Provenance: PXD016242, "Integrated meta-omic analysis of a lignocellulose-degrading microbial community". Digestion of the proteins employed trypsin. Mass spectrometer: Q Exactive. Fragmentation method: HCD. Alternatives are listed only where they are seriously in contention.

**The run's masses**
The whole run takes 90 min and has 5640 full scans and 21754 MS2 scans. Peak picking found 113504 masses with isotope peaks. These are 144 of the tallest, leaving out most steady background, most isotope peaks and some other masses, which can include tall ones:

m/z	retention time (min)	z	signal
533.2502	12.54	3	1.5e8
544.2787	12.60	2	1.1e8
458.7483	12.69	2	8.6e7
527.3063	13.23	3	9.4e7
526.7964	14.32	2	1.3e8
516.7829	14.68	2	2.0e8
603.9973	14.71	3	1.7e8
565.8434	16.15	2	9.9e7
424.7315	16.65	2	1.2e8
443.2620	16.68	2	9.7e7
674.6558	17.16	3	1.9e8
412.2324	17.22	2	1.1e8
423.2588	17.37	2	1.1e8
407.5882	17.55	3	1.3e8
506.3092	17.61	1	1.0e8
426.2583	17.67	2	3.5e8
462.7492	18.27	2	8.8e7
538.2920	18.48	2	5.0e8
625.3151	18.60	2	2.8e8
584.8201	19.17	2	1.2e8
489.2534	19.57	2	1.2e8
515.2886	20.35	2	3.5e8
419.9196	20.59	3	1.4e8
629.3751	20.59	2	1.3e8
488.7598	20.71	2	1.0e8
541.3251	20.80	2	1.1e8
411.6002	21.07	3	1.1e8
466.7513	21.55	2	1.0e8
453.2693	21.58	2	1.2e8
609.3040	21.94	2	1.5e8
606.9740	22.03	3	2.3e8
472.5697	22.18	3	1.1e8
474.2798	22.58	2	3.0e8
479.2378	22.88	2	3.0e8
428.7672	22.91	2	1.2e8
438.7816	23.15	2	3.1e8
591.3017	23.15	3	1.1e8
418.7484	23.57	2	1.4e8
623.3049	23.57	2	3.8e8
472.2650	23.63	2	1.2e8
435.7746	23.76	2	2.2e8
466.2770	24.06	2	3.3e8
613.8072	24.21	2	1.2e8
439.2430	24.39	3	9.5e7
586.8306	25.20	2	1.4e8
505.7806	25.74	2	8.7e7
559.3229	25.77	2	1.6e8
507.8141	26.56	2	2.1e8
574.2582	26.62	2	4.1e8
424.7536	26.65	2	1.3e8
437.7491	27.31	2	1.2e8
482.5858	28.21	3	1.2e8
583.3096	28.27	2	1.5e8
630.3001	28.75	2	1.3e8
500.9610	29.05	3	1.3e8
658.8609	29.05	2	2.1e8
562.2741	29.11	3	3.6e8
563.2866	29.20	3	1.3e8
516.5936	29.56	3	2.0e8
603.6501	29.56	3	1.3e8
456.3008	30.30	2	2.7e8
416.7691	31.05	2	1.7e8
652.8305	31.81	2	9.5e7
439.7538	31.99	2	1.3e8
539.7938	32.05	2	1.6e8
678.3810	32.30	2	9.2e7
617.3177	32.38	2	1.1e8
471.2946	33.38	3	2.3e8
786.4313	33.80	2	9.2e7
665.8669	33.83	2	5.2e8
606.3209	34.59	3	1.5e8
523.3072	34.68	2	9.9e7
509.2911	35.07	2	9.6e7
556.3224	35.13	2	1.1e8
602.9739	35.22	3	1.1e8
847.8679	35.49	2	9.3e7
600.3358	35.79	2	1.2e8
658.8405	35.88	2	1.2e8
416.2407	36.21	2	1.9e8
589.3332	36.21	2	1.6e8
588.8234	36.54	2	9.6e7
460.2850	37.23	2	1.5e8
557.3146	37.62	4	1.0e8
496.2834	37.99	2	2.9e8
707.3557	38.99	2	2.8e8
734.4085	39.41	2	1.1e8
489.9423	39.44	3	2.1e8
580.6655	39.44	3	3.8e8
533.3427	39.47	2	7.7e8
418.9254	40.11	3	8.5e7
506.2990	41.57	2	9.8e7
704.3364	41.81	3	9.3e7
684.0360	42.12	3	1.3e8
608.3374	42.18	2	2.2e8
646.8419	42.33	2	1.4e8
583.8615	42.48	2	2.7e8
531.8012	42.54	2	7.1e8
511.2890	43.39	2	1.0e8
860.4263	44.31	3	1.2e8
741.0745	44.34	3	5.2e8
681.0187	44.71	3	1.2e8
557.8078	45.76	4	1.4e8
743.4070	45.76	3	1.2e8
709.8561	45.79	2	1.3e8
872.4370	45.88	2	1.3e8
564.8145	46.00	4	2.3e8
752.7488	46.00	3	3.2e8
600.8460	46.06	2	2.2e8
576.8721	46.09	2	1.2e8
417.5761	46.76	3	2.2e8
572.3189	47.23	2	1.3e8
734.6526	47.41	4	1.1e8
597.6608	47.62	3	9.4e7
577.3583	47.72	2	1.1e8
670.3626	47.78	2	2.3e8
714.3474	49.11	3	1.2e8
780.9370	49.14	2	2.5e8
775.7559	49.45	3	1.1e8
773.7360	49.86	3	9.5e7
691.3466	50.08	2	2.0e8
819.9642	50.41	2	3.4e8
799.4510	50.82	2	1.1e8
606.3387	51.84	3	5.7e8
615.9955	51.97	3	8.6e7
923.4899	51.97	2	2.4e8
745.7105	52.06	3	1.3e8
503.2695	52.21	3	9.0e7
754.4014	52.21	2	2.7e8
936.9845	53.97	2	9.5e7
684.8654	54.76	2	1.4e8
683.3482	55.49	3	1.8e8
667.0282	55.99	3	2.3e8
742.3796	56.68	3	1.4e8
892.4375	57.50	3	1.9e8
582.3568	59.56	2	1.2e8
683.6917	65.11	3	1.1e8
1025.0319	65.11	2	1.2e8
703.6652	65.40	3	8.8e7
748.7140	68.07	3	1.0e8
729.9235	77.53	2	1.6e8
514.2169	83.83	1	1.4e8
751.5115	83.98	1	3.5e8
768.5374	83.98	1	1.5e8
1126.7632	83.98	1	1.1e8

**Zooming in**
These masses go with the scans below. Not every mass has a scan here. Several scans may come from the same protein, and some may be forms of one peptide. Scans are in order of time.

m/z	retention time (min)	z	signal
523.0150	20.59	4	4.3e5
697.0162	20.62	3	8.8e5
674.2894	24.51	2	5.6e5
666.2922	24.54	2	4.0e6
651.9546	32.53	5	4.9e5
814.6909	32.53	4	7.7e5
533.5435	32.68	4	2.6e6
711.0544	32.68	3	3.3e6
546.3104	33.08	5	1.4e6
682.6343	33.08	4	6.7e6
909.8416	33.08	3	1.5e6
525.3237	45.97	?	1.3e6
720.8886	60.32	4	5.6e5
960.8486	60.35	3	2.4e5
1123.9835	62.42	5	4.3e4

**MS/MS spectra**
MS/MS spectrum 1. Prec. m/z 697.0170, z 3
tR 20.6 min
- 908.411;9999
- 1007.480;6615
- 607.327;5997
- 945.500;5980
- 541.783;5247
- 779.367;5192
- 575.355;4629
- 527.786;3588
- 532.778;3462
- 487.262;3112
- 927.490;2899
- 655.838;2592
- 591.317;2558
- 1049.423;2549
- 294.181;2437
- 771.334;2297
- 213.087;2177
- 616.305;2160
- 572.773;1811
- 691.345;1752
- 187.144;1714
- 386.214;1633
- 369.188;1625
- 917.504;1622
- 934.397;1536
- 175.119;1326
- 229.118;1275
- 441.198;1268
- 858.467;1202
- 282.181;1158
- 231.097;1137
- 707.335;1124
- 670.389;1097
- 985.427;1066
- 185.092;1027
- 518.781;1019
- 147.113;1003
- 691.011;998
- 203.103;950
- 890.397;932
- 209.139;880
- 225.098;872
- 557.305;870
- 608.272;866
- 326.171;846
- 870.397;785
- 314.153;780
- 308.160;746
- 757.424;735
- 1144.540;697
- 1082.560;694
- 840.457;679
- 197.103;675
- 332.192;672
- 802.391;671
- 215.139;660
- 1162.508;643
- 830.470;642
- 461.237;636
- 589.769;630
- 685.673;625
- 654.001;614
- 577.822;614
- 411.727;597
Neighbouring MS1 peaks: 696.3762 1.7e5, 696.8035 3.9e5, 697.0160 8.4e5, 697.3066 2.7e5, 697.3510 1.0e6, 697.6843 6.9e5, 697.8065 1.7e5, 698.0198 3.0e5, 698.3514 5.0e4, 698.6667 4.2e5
Peak assignments:
mz,ion
175.119,y1
386.214,y3
487.262,y4
616.305,y5
779.367,y6
908.411,y7
1007.480,y8
1144.540,y9
572.773,y9^2
654.001,y17^3
557.305,b5
670.389,b6
757.424,b7
858.467,b8
945.500,b9
1082.560,b10
541.783,b10^2
591.317,b11^2
655.838,b12^2
369.188,y3-17
890.397,y7-18
840.457,b8-18
927.490,b9-18
532.778,b10-18^2
830.470,a8
917.504,a9
691.011,parent-18^3
691.345,parent-17^3
187.144,IT-28 internal
197.103,SH-28 internal
215.139,IT internal
225.098,SH internal
229.118,VE internal
Leading candidate: ERGITISTSHVEYETPNR
Match probability: 99%
Other possibilities: -
Probable co-eluting peptide: ETIDYYM(+15.99)ENAK (2+), giving y1 147.113, b2 231.097, y3 332.192, y4 461.237, y5 608.272, y6 771.334, y7 934.397, y8 1049.423, y9 1162.508

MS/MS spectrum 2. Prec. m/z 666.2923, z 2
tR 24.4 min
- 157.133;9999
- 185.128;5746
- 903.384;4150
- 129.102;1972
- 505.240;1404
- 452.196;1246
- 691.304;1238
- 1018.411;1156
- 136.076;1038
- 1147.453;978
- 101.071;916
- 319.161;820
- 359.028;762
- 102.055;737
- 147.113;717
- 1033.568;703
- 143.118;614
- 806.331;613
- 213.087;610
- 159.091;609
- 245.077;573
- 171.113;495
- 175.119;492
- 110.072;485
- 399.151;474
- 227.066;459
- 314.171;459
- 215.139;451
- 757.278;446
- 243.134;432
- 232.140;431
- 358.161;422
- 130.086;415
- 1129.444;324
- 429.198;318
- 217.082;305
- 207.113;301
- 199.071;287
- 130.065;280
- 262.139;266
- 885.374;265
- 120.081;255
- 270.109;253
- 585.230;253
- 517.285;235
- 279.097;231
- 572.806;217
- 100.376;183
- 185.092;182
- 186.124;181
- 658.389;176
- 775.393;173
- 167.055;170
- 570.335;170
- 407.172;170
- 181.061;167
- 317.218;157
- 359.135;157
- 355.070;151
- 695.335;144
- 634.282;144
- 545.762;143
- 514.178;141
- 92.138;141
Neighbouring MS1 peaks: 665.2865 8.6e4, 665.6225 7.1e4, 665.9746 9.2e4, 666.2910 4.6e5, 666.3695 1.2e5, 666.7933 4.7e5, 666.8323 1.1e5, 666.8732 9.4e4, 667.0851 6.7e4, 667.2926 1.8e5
Peak assignments:
mz,ion
147.113,y1
262.139,y2
319.161,y3
505.240,y4
634.282,y5
691.304,y6
806.331,y7
903.384,y8
452.196,y8^2
1018.411,y9
1147.453,y10
185.128,b2
314.171,b3
429.198,b4
129.102,y1-18
130.086,y1-17
885.374,y8-18
1129.444,y10-18
157.133,a2
185.092,DP-28 internal
213.087,DP internal
215.139,IE-28 internal
217.082,ED-28 internal
227.066,ED-18 internal
243.134,IE internal
245.077,ED internal
270.109,PDG internal
358.161,IED internal
359.135,WGD internal
399.151,PDGE internal
585.230,PDGEW internal
102.055,imm. E
159.091,imm. W
Leading candidate: AIEDPDGEWGDK
Match probability: 99%
Other possibilities: -

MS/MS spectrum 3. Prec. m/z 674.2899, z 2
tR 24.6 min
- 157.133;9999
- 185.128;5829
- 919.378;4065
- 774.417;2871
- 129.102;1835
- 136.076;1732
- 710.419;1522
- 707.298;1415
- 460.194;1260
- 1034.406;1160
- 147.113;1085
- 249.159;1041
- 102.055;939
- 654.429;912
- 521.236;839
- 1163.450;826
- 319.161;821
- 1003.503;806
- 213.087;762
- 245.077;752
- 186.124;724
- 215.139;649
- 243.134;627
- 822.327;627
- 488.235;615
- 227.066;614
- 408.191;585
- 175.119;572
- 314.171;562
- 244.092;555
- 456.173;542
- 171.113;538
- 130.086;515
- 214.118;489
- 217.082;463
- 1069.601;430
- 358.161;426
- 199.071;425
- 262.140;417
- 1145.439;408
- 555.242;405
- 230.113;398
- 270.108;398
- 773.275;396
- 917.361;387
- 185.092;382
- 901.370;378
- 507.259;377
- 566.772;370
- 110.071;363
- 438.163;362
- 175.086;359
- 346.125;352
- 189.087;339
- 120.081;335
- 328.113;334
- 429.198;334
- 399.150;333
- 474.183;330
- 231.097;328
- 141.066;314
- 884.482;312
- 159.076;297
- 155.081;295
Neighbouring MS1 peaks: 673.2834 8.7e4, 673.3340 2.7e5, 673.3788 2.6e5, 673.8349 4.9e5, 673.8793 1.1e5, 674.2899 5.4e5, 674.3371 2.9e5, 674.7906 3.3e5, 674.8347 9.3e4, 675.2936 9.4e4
Relative to scan 2, this peptide measures about 16.00 Da heavier. The peaks in common include that scan's b2, b3, b4, y1, y2 and y3. Shifted by that mass, divided by the ion's charge: scan 2's y4 to 521.236, y6 to 707.298, y7 to 822.327, y8 to 919.378, y8^2 to 460.194.
Peak assignments:
mz,ion
147.113,y1
262.140,y2
319.161,y3
521.236,y4
707.298,y6
822.327,y7
919.378,y8
460.194,y8^2
1034.406,y9
1163.450,y10
185.128,b2
314.171,b3
429.198,b4
129.102,y1-18
130.086,y1-17
901.370,y8-18
1145.439,y10-18
157.133,a2
185.092,DP-28 internal
213.087,DP internal
215.139,IE-28 internal
217.082,ED-28 internal
227.066,ED-18 internal
243.134,IE internal
245.077,ED internal
270.108,PDG internal
328.113,DPD internal
358.161,IED internal
399.150,PDGE internal
102.055,imm. E
Leading candidate: AIEDPDGEW(+15.99)GDK
Match probability: 90%
Other possibilities: -

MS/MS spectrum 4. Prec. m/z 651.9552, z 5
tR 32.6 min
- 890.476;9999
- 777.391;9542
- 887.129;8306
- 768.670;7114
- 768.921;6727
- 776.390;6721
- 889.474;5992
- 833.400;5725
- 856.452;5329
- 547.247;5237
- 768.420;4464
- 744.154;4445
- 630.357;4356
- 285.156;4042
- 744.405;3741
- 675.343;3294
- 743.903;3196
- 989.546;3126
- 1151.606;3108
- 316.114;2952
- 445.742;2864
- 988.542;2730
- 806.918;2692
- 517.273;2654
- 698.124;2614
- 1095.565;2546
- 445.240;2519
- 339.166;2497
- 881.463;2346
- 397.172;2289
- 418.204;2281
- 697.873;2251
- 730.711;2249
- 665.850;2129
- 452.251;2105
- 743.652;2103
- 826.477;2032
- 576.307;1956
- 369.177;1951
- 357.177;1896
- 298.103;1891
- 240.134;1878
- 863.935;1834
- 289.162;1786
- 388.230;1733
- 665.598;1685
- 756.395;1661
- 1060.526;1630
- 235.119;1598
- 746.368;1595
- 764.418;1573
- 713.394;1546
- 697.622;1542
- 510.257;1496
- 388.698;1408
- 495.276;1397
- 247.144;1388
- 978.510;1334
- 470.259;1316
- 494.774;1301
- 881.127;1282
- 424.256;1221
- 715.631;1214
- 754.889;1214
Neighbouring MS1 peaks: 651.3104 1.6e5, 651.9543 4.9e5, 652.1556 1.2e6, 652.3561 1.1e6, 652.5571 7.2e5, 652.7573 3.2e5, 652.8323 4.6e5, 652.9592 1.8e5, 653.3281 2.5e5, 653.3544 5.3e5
Peak assignments:
mz,ion
289.162,y3
418.204,y4
547.247,y5
675.343,y6
776.390,y7
388.698,y7^2
889.474,y8
445.240,y8^2
988.542,y9
494.774,y9^2
1151.606,y10
576.307,y10^2
863.935,y15^2
978.510,y17^2
1095.565,y19^2
730.711,y19^3
887.129,y24^3
285.156,b3
452.251,b5-17
470.259,PGTIT internal
445.742,y8^2 13C
495.276,y9^2 13C
Leading candidate: GQVLAKPGTITPHTKFEAEVYVLTKEEGGR
Match probability: 90%
Other possibilities: -
Probable co-eluting peptide: EGEVLM(+15.99)LENVR (2+), giving b3 316.114, y3 388.230, y4 517.273, y5 630.357, y6 777.391, y7 890.476, y8 989.546

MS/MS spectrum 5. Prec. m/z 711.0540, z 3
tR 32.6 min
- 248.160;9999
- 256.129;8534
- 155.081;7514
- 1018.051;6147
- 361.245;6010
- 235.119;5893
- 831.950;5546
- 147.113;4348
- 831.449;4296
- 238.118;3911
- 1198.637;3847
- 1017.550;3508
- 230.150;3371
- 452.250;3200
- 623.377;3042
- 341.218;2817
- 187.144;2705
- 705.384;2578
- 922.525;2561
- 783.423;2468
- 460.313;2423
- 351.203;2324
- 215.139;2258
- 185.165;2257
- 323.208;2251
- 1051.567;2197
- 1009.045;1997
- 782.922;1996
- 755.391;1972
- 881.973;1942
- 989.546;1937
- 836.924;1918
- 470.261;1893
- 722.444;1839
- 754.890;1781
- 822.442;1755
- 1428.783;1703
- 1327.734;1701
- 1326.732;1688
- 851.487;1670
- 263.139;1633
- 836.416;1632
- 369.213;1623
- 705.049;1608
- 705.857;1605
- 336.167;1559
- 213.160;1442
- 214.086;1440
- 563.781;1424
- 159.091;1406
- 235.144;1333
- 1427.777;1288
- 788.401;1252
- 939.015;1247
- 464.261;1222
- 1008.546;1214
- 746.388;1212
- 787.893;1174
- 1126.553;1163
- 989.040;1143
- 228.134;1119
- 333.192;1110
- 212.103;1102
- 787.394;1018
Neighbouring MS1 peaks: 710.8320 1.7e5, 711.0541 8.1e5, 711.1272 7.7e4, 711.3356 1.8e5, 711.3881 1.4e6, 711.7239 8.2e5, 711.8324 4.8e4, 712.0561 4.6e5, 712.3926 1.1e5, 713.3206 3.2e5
Peak assignments:
mz,ion
147.113,y1
248.160,y2
361.245,y3
460.313,y4
623.377,y5
722.444,y6
851.487,y7
922.525,y8
1051.567,y9
1198.637,y10
1326.732,y11
1427.777,y12
782.922,y13^2
831.449,y14^2
881.973,y15^2
989.040,y17^2
1017.550,y18^2
155.081,b2
256.129,b3
369.213,b4
470.261,b5
754.890,b14^2
836.416,b15^2
230.150,y2-18
822.442,y14-18^2
1008.546,y18-18^2
238.118,b3-18
351.203,b4-18
452.250,b5-18
228.134,a3
341.218,a4
705.049,parent-18^3
705.384,parent-17^3
185.165,VL-28 internal
187.144,TI-28 internal
213.160,VL internal
215.139,TI internal
235.119,PH internal
235.144,VY-28 internal
263.139,VY internal
336.167,TPH internal
464.261,PHTK internal
755.391,b14^2 13C
783.423,y13^2 13C
831.950,y14^2 13C
836.924,b15^2 13C
989.546,y17^2 13C
1009.045,y18-18^2 13C
1018.051,y18^2 13C
1327.734,y11 13C
1428.783,y12 13C
Leading candidate: PGTITPHTKFEAEVYVLTK
Match probability: 99%
Other possibilities: -

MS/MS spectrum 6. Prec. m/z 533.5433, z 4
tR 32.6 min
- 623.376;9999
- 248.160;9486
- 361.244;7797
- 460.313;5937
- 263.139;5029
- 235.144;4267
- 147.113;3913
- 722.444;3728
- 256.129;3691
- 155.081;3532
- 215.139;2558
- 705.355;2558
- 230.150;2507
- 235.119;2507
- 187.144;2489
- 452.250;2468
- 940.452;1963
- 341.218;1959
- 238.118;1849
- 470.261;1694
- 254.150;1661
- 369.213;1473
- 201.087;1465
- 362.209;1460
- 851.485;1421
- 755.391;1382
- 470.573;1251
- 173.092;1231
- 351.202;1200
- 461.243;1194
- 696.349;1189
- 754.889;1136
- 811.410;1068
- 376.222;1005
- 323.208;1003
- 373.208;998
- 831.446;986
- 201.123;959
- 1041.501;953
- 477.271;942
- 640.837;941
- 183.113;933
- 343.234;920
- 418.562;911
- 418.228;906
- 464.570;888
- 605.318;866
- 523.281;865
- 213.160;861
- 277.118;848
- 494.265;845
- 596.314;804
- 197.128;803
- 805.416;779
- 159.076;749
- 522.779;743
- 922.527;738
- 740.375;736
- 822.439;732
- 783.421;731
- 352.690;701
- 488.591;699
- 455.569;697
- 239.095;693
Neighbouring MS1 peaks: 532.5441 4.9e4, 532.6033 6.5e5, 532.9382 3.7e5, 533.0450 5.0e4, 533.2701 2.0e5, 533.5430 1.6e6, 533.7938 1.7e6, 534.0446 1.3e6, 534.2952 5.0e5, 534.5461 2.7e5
Same neutral mass as scan 5, at another charge and at about the same time. The peaks in common include scan 5's y2, y3, y4, y5, y6, y7, y8 and y14^2.
Peak assignments:
mz,ion
147.113,y1
248.160,y2
361.244,y3
460.313,y4
623.376,y5
722.444,y6
851.485,y7
922.527,y8
831.446,y14^2
155.081,b2
256.129,b3
369.213,b4
470.261,b5
352.690,b7^2
805.416,b8
605.318,b11^2
640.837,b12^2
705.355,b13^2
470.573,b13^3
754.889,b14^2
230.150,y2-18
343.234,y3-18
822.439,y14-18^2
238.118,b3-18
351.202,b4-18
452.250,b5-18
596.314,b11-18^2
696.349,b13-18^2
341.218,a4
159.076,GT internal
173.092,EA-28 internal
187.144,TI-28 internal
197.128,TI-18 internal
201.087,EA internal
213.160,VL internal
215.139,TI internal
235.119,PH internal
235.144,VY-28 internal
263.139,VY internal
277.118,FE internal
362.209,VYV internal
373.208,GTIT internal
376.222,YVL internal
477.271,YVLT internal
740.375,PHTKFE internal
755.391,b14^2 13C
Leading candidate: PGTITPHTKFEAEVYVLTK
Match probability: 99%
Other possibilities: -

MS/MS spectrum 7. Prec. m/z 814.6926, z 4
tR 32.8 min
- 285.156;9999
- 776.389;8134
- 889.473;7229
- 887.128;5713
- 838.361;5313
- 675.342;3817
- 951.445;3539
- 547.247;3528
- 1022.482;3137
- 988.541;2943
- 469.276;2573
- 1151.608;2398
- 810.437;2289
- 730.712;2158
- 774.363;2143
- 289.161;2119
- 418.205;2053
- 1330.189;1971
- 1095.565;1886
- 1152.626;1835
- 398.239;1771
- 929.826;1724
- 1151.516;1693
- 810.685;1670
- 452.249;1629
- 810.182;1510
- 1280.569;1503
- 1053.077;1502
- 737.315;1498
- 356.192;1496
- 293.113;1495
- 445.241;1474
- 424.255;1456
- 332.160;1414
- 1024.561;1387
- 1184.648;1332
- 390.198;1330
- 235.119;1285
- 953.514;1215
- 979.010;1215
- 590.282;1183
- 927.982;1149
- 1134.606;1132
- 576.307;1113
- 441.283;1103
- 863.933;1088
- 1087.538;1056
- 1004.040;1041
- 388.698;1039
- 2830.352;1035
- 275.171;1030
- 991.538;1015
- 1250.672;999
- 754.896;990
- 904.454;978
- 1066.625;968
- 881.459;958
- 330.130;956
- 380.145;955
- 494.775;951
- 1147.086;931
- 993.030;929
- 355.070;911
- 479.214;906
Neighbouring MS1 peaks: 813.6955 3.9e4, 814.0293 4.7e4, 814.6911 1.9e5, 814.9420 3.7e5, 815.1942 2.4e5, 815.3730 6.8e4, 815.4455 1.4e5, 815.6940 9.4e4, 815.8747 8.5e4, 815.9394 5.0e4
Same neutral mass as scan 4, at another charge and at about the same time. The peaks in common include scan 4's y9, y9^2, y10, y10^2, y15^2, y19^2, y19^3 and y24^3.
Peak assignments:
mz,ion
289.161,y3
418.205,y4
547.247,y5
675.342,y6
776.389,y7
388.698,y7^2
889.473,y8
445.241,y8^2
988.541,y9
494.775,y9^2
1151.608,y10
576.307,y10^2
1250.672,y11
863.933,y15^2
927.982,y16^2
1095.565,y19^2
730.712,y19^3
1330.189,y24^2
887.128,y24^3
929.826,y25^3
953.514,y26^3
285.156,b3
398.239,b4
469.276,b5
1066.625,b11
1053.077,b20^2
1134.606,b21^2
452.249,b5-17
441.283,a5
810.182,parent-18^4
810.437,parent-17^4
235.119,PH internal
330.130,EAE internal
810.685,parent-17^4 13C
Leading candidate: GQVLAKPGTITPHTKFEAEVYVLTKEEGGR
Match probability: 99%
Other possibilities: -

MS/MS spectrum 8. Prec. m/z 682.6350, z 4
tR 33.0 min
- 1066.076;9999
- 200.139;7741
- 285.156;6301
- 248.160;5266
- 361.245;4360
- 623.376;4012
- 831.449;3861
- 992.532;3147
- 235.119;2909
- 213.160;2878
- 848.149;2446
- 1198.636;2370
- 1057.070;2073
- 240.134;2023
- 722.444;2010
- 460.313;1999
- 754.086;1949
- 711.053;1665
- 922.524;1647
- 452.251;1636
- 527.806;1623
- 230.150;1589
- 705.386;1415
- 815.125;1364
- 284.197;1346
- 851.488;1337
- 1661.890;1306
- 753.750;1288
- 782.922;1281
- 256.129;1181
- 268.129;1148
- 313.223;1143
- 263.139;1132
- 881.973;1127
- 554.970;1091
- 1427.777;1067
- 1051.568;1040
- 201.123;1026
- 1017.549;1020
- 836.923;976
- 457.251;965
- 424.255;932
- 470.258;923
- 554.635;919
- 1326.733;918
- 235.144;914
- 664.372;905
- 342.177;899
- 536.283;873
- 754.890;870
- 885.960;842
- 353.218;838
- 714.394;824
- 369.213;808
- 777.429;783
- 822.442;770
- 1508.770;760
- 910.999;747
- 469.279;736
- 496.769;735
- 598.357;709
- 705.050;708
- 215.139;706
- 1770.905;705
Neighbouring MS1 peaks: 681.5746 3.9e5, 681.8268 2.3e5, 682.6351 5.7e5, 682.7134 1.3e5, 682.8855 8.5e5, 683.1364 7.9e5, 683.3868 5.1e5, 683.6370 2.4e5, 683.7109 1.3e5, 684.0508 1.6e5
Against scan 4, the neutral mass is about 528.23 Da lighter. Recurring here: scan 4's b3. Shifted by that mass, divided by the ion's charge: scan 4's y7 to 248.160 (y2 here), y8 to 361.245 (y3 here), y9 to 460.313 (y4 here), y10 to 623.376 (y5 here), y17^2 to 714.394 (y12^2 here).
Peak assignments:
mz,ion
248.160,y2
361.245,y3
460.313,y4
623.376,y5
722.444,y6
851.488,y7
922.524,y8
1051.568,y9
1198.636,y10
1326.733,y11
1427.777,y12
714.394,y12^2
782.922,y13^2
1661.890,y14
831.449,y14^2
554.635,y14^3
881.973,y15^2
1017.549,y18^2
1066.076,y19^2
711.053,y19^3
753.750,y20^3
777.429,y21^3
815.125,y22^3
848.149,y23^3
285.156,b3
469.279,b5
230.150,y2-18
705.386,y12-18^2
822.442,y14-18^2
1057.070,y19-18^2
268.129,b3-17
452.251,b5-17
200.139,AK internal
213.160,VL internal
215.139,TI internal
235.119,PH internal
235.144,VY-28 internal
256.129,PGT internal
263.139,VY internal
284.197,VLA internal
313.223,LAK internal
369.213,PGTI internal
470.258,PGTIT internal
554.970,y14^3 13C
754.086,y20^3 13C
Leading candidate: GQVLAKPGTITPHTKFEAEVYVLTK
Match probability: 99%
Other possibilities: -

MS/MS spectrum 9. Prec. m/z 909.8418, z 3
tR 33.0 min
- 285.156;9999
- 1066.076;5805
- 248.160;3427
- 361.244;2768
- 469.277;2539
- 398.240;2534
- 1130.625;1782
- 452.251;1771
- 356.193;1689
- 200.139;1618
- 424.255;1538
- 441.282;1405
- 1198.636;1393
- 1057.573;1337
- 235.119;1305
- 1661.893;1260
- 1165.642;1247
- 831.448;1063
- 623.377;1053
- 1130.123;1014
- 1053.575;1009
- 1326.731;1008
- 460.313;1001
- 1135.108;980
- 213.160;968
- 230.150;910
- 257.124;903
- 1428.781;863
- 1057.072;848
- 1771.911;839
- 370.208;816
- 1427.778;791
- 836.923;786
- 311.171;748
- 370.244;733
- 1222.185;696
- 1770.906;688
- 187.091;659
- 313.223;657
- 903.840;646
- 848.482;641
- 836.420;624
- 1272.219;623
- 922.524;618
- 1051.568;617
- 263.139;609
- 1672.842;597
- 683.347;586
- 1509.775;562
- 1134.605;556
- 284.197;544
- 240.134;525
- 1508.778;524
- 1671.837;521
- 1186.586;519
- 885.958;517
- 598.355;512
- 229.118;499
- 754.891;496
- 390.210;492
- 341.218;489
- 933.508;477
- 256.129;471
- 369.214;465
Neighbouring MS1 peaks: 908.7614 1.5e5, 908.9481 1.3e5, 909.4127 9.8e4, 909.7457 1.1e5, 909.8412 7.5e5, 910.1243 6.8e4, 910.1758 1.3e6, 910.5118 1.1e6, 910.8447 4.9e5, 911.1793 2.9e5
Same neutral mass as scan 8, at another charge and at about the same time. The peaks in common include scan 8's y8, y9, y10, y11, y12, y14, y14^2 and y19^2.
Peak assignments:
mz,ion
248.160,y2
361.244,y3
460.313,y4
623.377,y5
922.524,y8
1051.568,y9
1198.636,y10
1326.731,y11
1427.778,y12
1661.893,y14
831.448,y14^2
1066.076,y19^2
1130.123,y20^2
1165.642,y21^2
1222.185,y22^2
285.156,b3
398.240,b4
469.277,b5
1134.605,b21^2
230.150,y2-18
1057.072,y19-18^2
452.251,b5-17
370.244,a4
441.282,a5
903.840,parent-18^3
200.139,AK internal
213.160,VL internal
229.118,EV internal
235.119,PH internal
256.129,PGT internal
263.139,VY internal
284.197,VLA internal
313.223,LAK internal
341.218,QVL internal
369.214,PGTI internal
1057.573,y19-18^2 13C
1130.625,y20^2 13C
1135.108,b21^2 13C
1428.781,y12 13C
Leading candidate: GQVLAKPGTITPHTKFEAEVYVLTK
Match probability: 99%
Other possibilities: -

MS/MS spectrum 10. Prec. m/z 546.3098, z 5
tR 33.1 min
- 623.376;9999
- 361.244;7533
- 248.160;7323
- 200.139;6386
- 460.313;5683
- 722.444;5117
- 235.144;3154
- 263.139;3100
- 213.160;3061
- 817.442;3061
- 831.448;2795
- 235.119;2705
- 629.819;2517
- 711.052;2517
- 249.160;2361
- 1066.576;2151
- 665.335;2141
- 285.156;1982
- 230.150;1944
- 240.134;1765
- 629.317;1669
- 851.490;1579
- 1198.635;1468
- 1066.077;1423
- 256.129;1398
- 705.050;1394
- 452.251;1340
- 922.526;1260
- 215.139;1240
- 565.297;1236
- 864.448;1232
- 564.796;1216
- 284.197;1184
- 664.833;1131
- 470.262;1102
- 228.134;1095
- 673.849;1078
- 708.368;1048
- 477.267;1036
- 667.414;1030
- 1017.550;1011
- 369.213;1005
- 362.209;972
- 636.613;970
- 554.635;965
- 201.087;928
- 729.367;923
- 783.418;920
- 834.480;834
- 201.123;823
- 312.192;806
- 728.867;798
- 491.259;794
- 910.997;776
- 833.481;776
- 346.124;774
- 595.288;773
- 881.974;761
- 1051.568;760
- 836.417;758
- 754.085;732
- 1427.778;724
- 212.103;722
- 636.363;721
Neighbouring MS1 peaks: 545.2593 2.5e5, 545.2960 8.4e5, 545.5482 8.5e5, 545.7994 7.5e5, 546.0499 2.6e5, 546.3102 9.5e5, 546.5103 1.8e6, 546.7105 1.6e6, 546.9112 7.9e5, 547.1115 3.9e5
Same neutral mass as scan 8, at another charge and at about the same time. The peaks in common include that scan's y10, y12, y14^2, y14^3, y15^2, y18^2, y19^2 and y19^3.
Peak assignments:
mz,ion
248.160,y2
361.244,y3
460.313,y4
623.376,y5
312.192,y5^2
722.444,y6
851.490,y7
922.526,y8
1051.568,y9
1198.635,y10
1427.778,y12
831.448,y14^2
554.635,y14^3
881.974,y15^2
1017.550,y18^2
1066.077,y19^2
711.052,y19^3
285.156,b3
230.150,y2-18
833.481,y7-18
452.251,b5-17
834.480,b9-18
200.139,AK internal
201.087,EA internal
213.160,VL internal
215.139,TI internal
228.134,QV internal
235.119,PH internal
235.144,VY-28 internal
256.129,PGT internal
263.139,VY internal
284.197,VLA internal
362.209,VYV internal
369.213,PGTI internal
470.262,PGTIT internal
477.267,YVLT internal
1066.576,y19^2 13C
Leading candidate: GQVLAKPGTITPHTKFEAEVYVLTK
Match probability: 99%
Other possibilities: -

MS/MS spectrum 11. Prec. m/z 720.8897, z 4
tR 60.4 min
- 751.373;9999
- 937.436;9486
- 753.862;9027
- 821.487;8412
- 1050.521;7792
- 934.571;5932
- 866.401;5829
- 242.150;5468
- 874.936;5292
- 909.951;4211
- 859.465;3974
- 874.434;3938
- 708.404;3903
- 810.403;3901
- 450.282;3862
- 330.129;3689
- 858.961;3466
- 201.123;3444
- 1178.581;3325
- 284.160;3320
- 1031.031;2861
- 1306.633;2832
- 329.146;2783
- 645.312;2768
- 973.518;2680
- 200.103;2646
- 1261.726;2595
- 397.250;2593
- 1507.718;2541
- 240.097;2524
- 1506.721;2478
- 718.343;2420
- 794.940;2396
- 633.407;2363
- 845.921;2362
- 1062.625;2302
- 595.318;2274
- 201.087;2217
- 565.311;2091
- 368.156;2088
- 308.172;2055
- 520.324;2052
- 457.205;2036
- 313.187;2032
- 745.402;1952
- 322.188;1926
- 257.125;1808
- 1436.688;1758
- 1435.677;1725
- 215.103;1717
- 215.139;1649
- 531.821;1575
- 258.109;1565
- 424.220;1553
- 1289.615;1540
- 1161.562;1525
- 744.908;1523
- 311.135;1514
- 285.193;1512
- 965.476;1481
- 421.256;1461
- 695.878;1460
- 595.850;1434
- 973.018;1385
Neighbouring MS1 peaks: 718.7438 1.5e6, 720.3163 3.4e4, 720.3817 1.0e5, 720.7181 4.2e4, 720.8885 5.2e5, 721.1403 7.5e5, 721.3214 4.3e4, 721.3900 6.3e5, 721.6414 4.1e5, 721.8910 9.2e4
Peak assignments:
mz,ion
322.188,y2
450.282,y3
565.311,y4
751.373,y6
866.401,y7
937.436,y8
1050.521,y9
1178.581,y10
1306.633,y11
1435.677,y12
718.343,y12^2
1506.721,y13
753.862,y13^2
810.403,y14^2
845.921,y15^2
874.434,y16^2
909.951,y17^2
595.318,b6
708.404,b7
821.487,b8
934.571,b9
1062.625,b10
531.821,b10^2
595.850,b12^2
1261.726,b13
1161.562,y10-17
1289.615,y11-17
645.312,y11-17^2
965.476,y18-17^2
284.160,b3-18
200.103,QA internal
201.087,AE internal
215.139,TL internal
240.097,EQ-18 internal
242.150,LQ internal
257.125,QQ internal
258.109,EQ internal
308.172,GHL internal
311.135,AEQ-18 internal
313.187,LQA internal
329.146,AEQ internal
421.256,GHLL internal
457.205,AEQQ internal
874.936,y16^2 13C
1436.688,y12 13C
1507.718,y13 13C
Leading candidate: STLVGHLLLQAGAIAEQQLADGEDKFR
Match probability: 99%
Other possibilities: -

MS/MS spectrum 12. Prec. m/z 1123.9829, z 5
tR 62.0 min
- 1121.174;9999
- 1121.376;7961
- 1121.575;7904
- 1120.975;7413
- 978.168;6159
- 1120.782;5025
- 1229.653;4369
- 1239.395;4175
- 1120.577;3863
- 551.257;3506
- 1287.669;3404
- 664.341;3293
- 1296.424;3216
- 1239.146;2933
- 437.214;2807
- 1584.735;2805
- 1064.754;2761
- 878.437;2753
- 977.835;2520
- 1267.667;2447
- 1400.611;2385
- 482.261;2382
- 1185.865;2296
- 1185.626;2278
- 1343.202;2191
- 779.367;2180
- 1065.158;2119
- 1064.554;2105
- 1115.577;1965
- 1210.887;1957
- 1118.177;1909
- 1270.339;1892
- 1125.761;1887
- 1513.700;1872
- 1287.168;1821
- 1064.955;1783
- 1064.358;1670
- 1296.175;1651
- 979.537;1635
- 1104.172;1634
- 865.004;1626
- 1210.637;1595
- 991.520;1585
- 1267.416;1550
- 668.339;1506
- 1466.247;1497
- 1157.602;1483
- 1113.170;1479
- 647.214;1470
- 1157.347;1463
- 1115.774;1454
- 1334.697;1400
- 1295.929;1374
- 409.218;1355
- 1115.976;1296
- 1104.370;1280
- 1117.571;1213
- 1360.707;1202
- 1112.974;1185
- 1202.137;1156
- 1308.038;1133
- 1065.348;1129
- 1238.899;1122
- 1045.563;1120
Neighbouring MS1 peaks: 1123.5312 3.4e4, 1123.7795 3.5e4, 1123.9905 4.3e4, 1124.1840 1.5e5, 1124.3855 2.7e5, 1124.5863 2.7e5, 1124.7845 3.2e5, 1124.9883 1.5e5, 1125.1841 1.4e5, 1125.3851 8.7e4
Peak assignments: nothing assigned
Leading candidate: unassigned

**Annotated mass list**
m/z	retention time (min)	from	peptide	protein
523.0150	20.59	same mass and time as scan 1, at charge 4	ERGITISTSHVEYETPNR	tuf
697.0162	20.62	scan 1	ERGITISTSHVEYETPNR	tuf
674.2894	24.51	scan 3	AIEDPDGEW(+15.99)GDK	tuf
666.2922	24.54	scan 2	AIEDPDGEWGDK	tuf
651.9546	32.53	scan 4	GQVLAKPGTITPHTKFEAEVYVLTKEEGGR	tuf
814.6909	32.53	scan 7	GQVLAKPGTITPHTKFEAEVYVLTKEEGGR	tuf
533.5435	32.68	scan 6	PGTITPHTKFEAEVYVLTK	tuf
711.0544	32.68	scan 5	PGTITPHTKFEAEVYVLTK	tuf
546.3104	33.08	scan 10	GQVLAKPGTITPHTKFEAEVYVLTK	tuf
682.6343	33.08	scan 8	GQVLAKPGTITPHTKFEAEVYVLTK	tuf
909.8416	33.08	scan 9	GQVLAKPGTITPHTKFEAEVYVLTK	tuf
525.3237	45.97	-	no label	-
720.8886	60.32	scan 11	STLVGHLLLQAGAIAEQQLADGEDKFR	a variant or close relative of tuf
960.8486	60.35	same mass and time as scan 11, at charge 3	STLVGHLLLQAGAIAEQQLADGEDKFR	a variant or close relative of tuf
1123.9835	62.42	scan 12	no label	-

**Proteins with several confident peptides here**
- Scans 1, 2, 3, 4, 5, 6, 7, 8, 9 and 10: 5 peptides of Elongation factor Tu (tuf, A0A1H3D2Z4, Tepidimicrobium xylanilyticum). These scans cover residues 59-76, 179-190 and 293-322 of its 397 residues.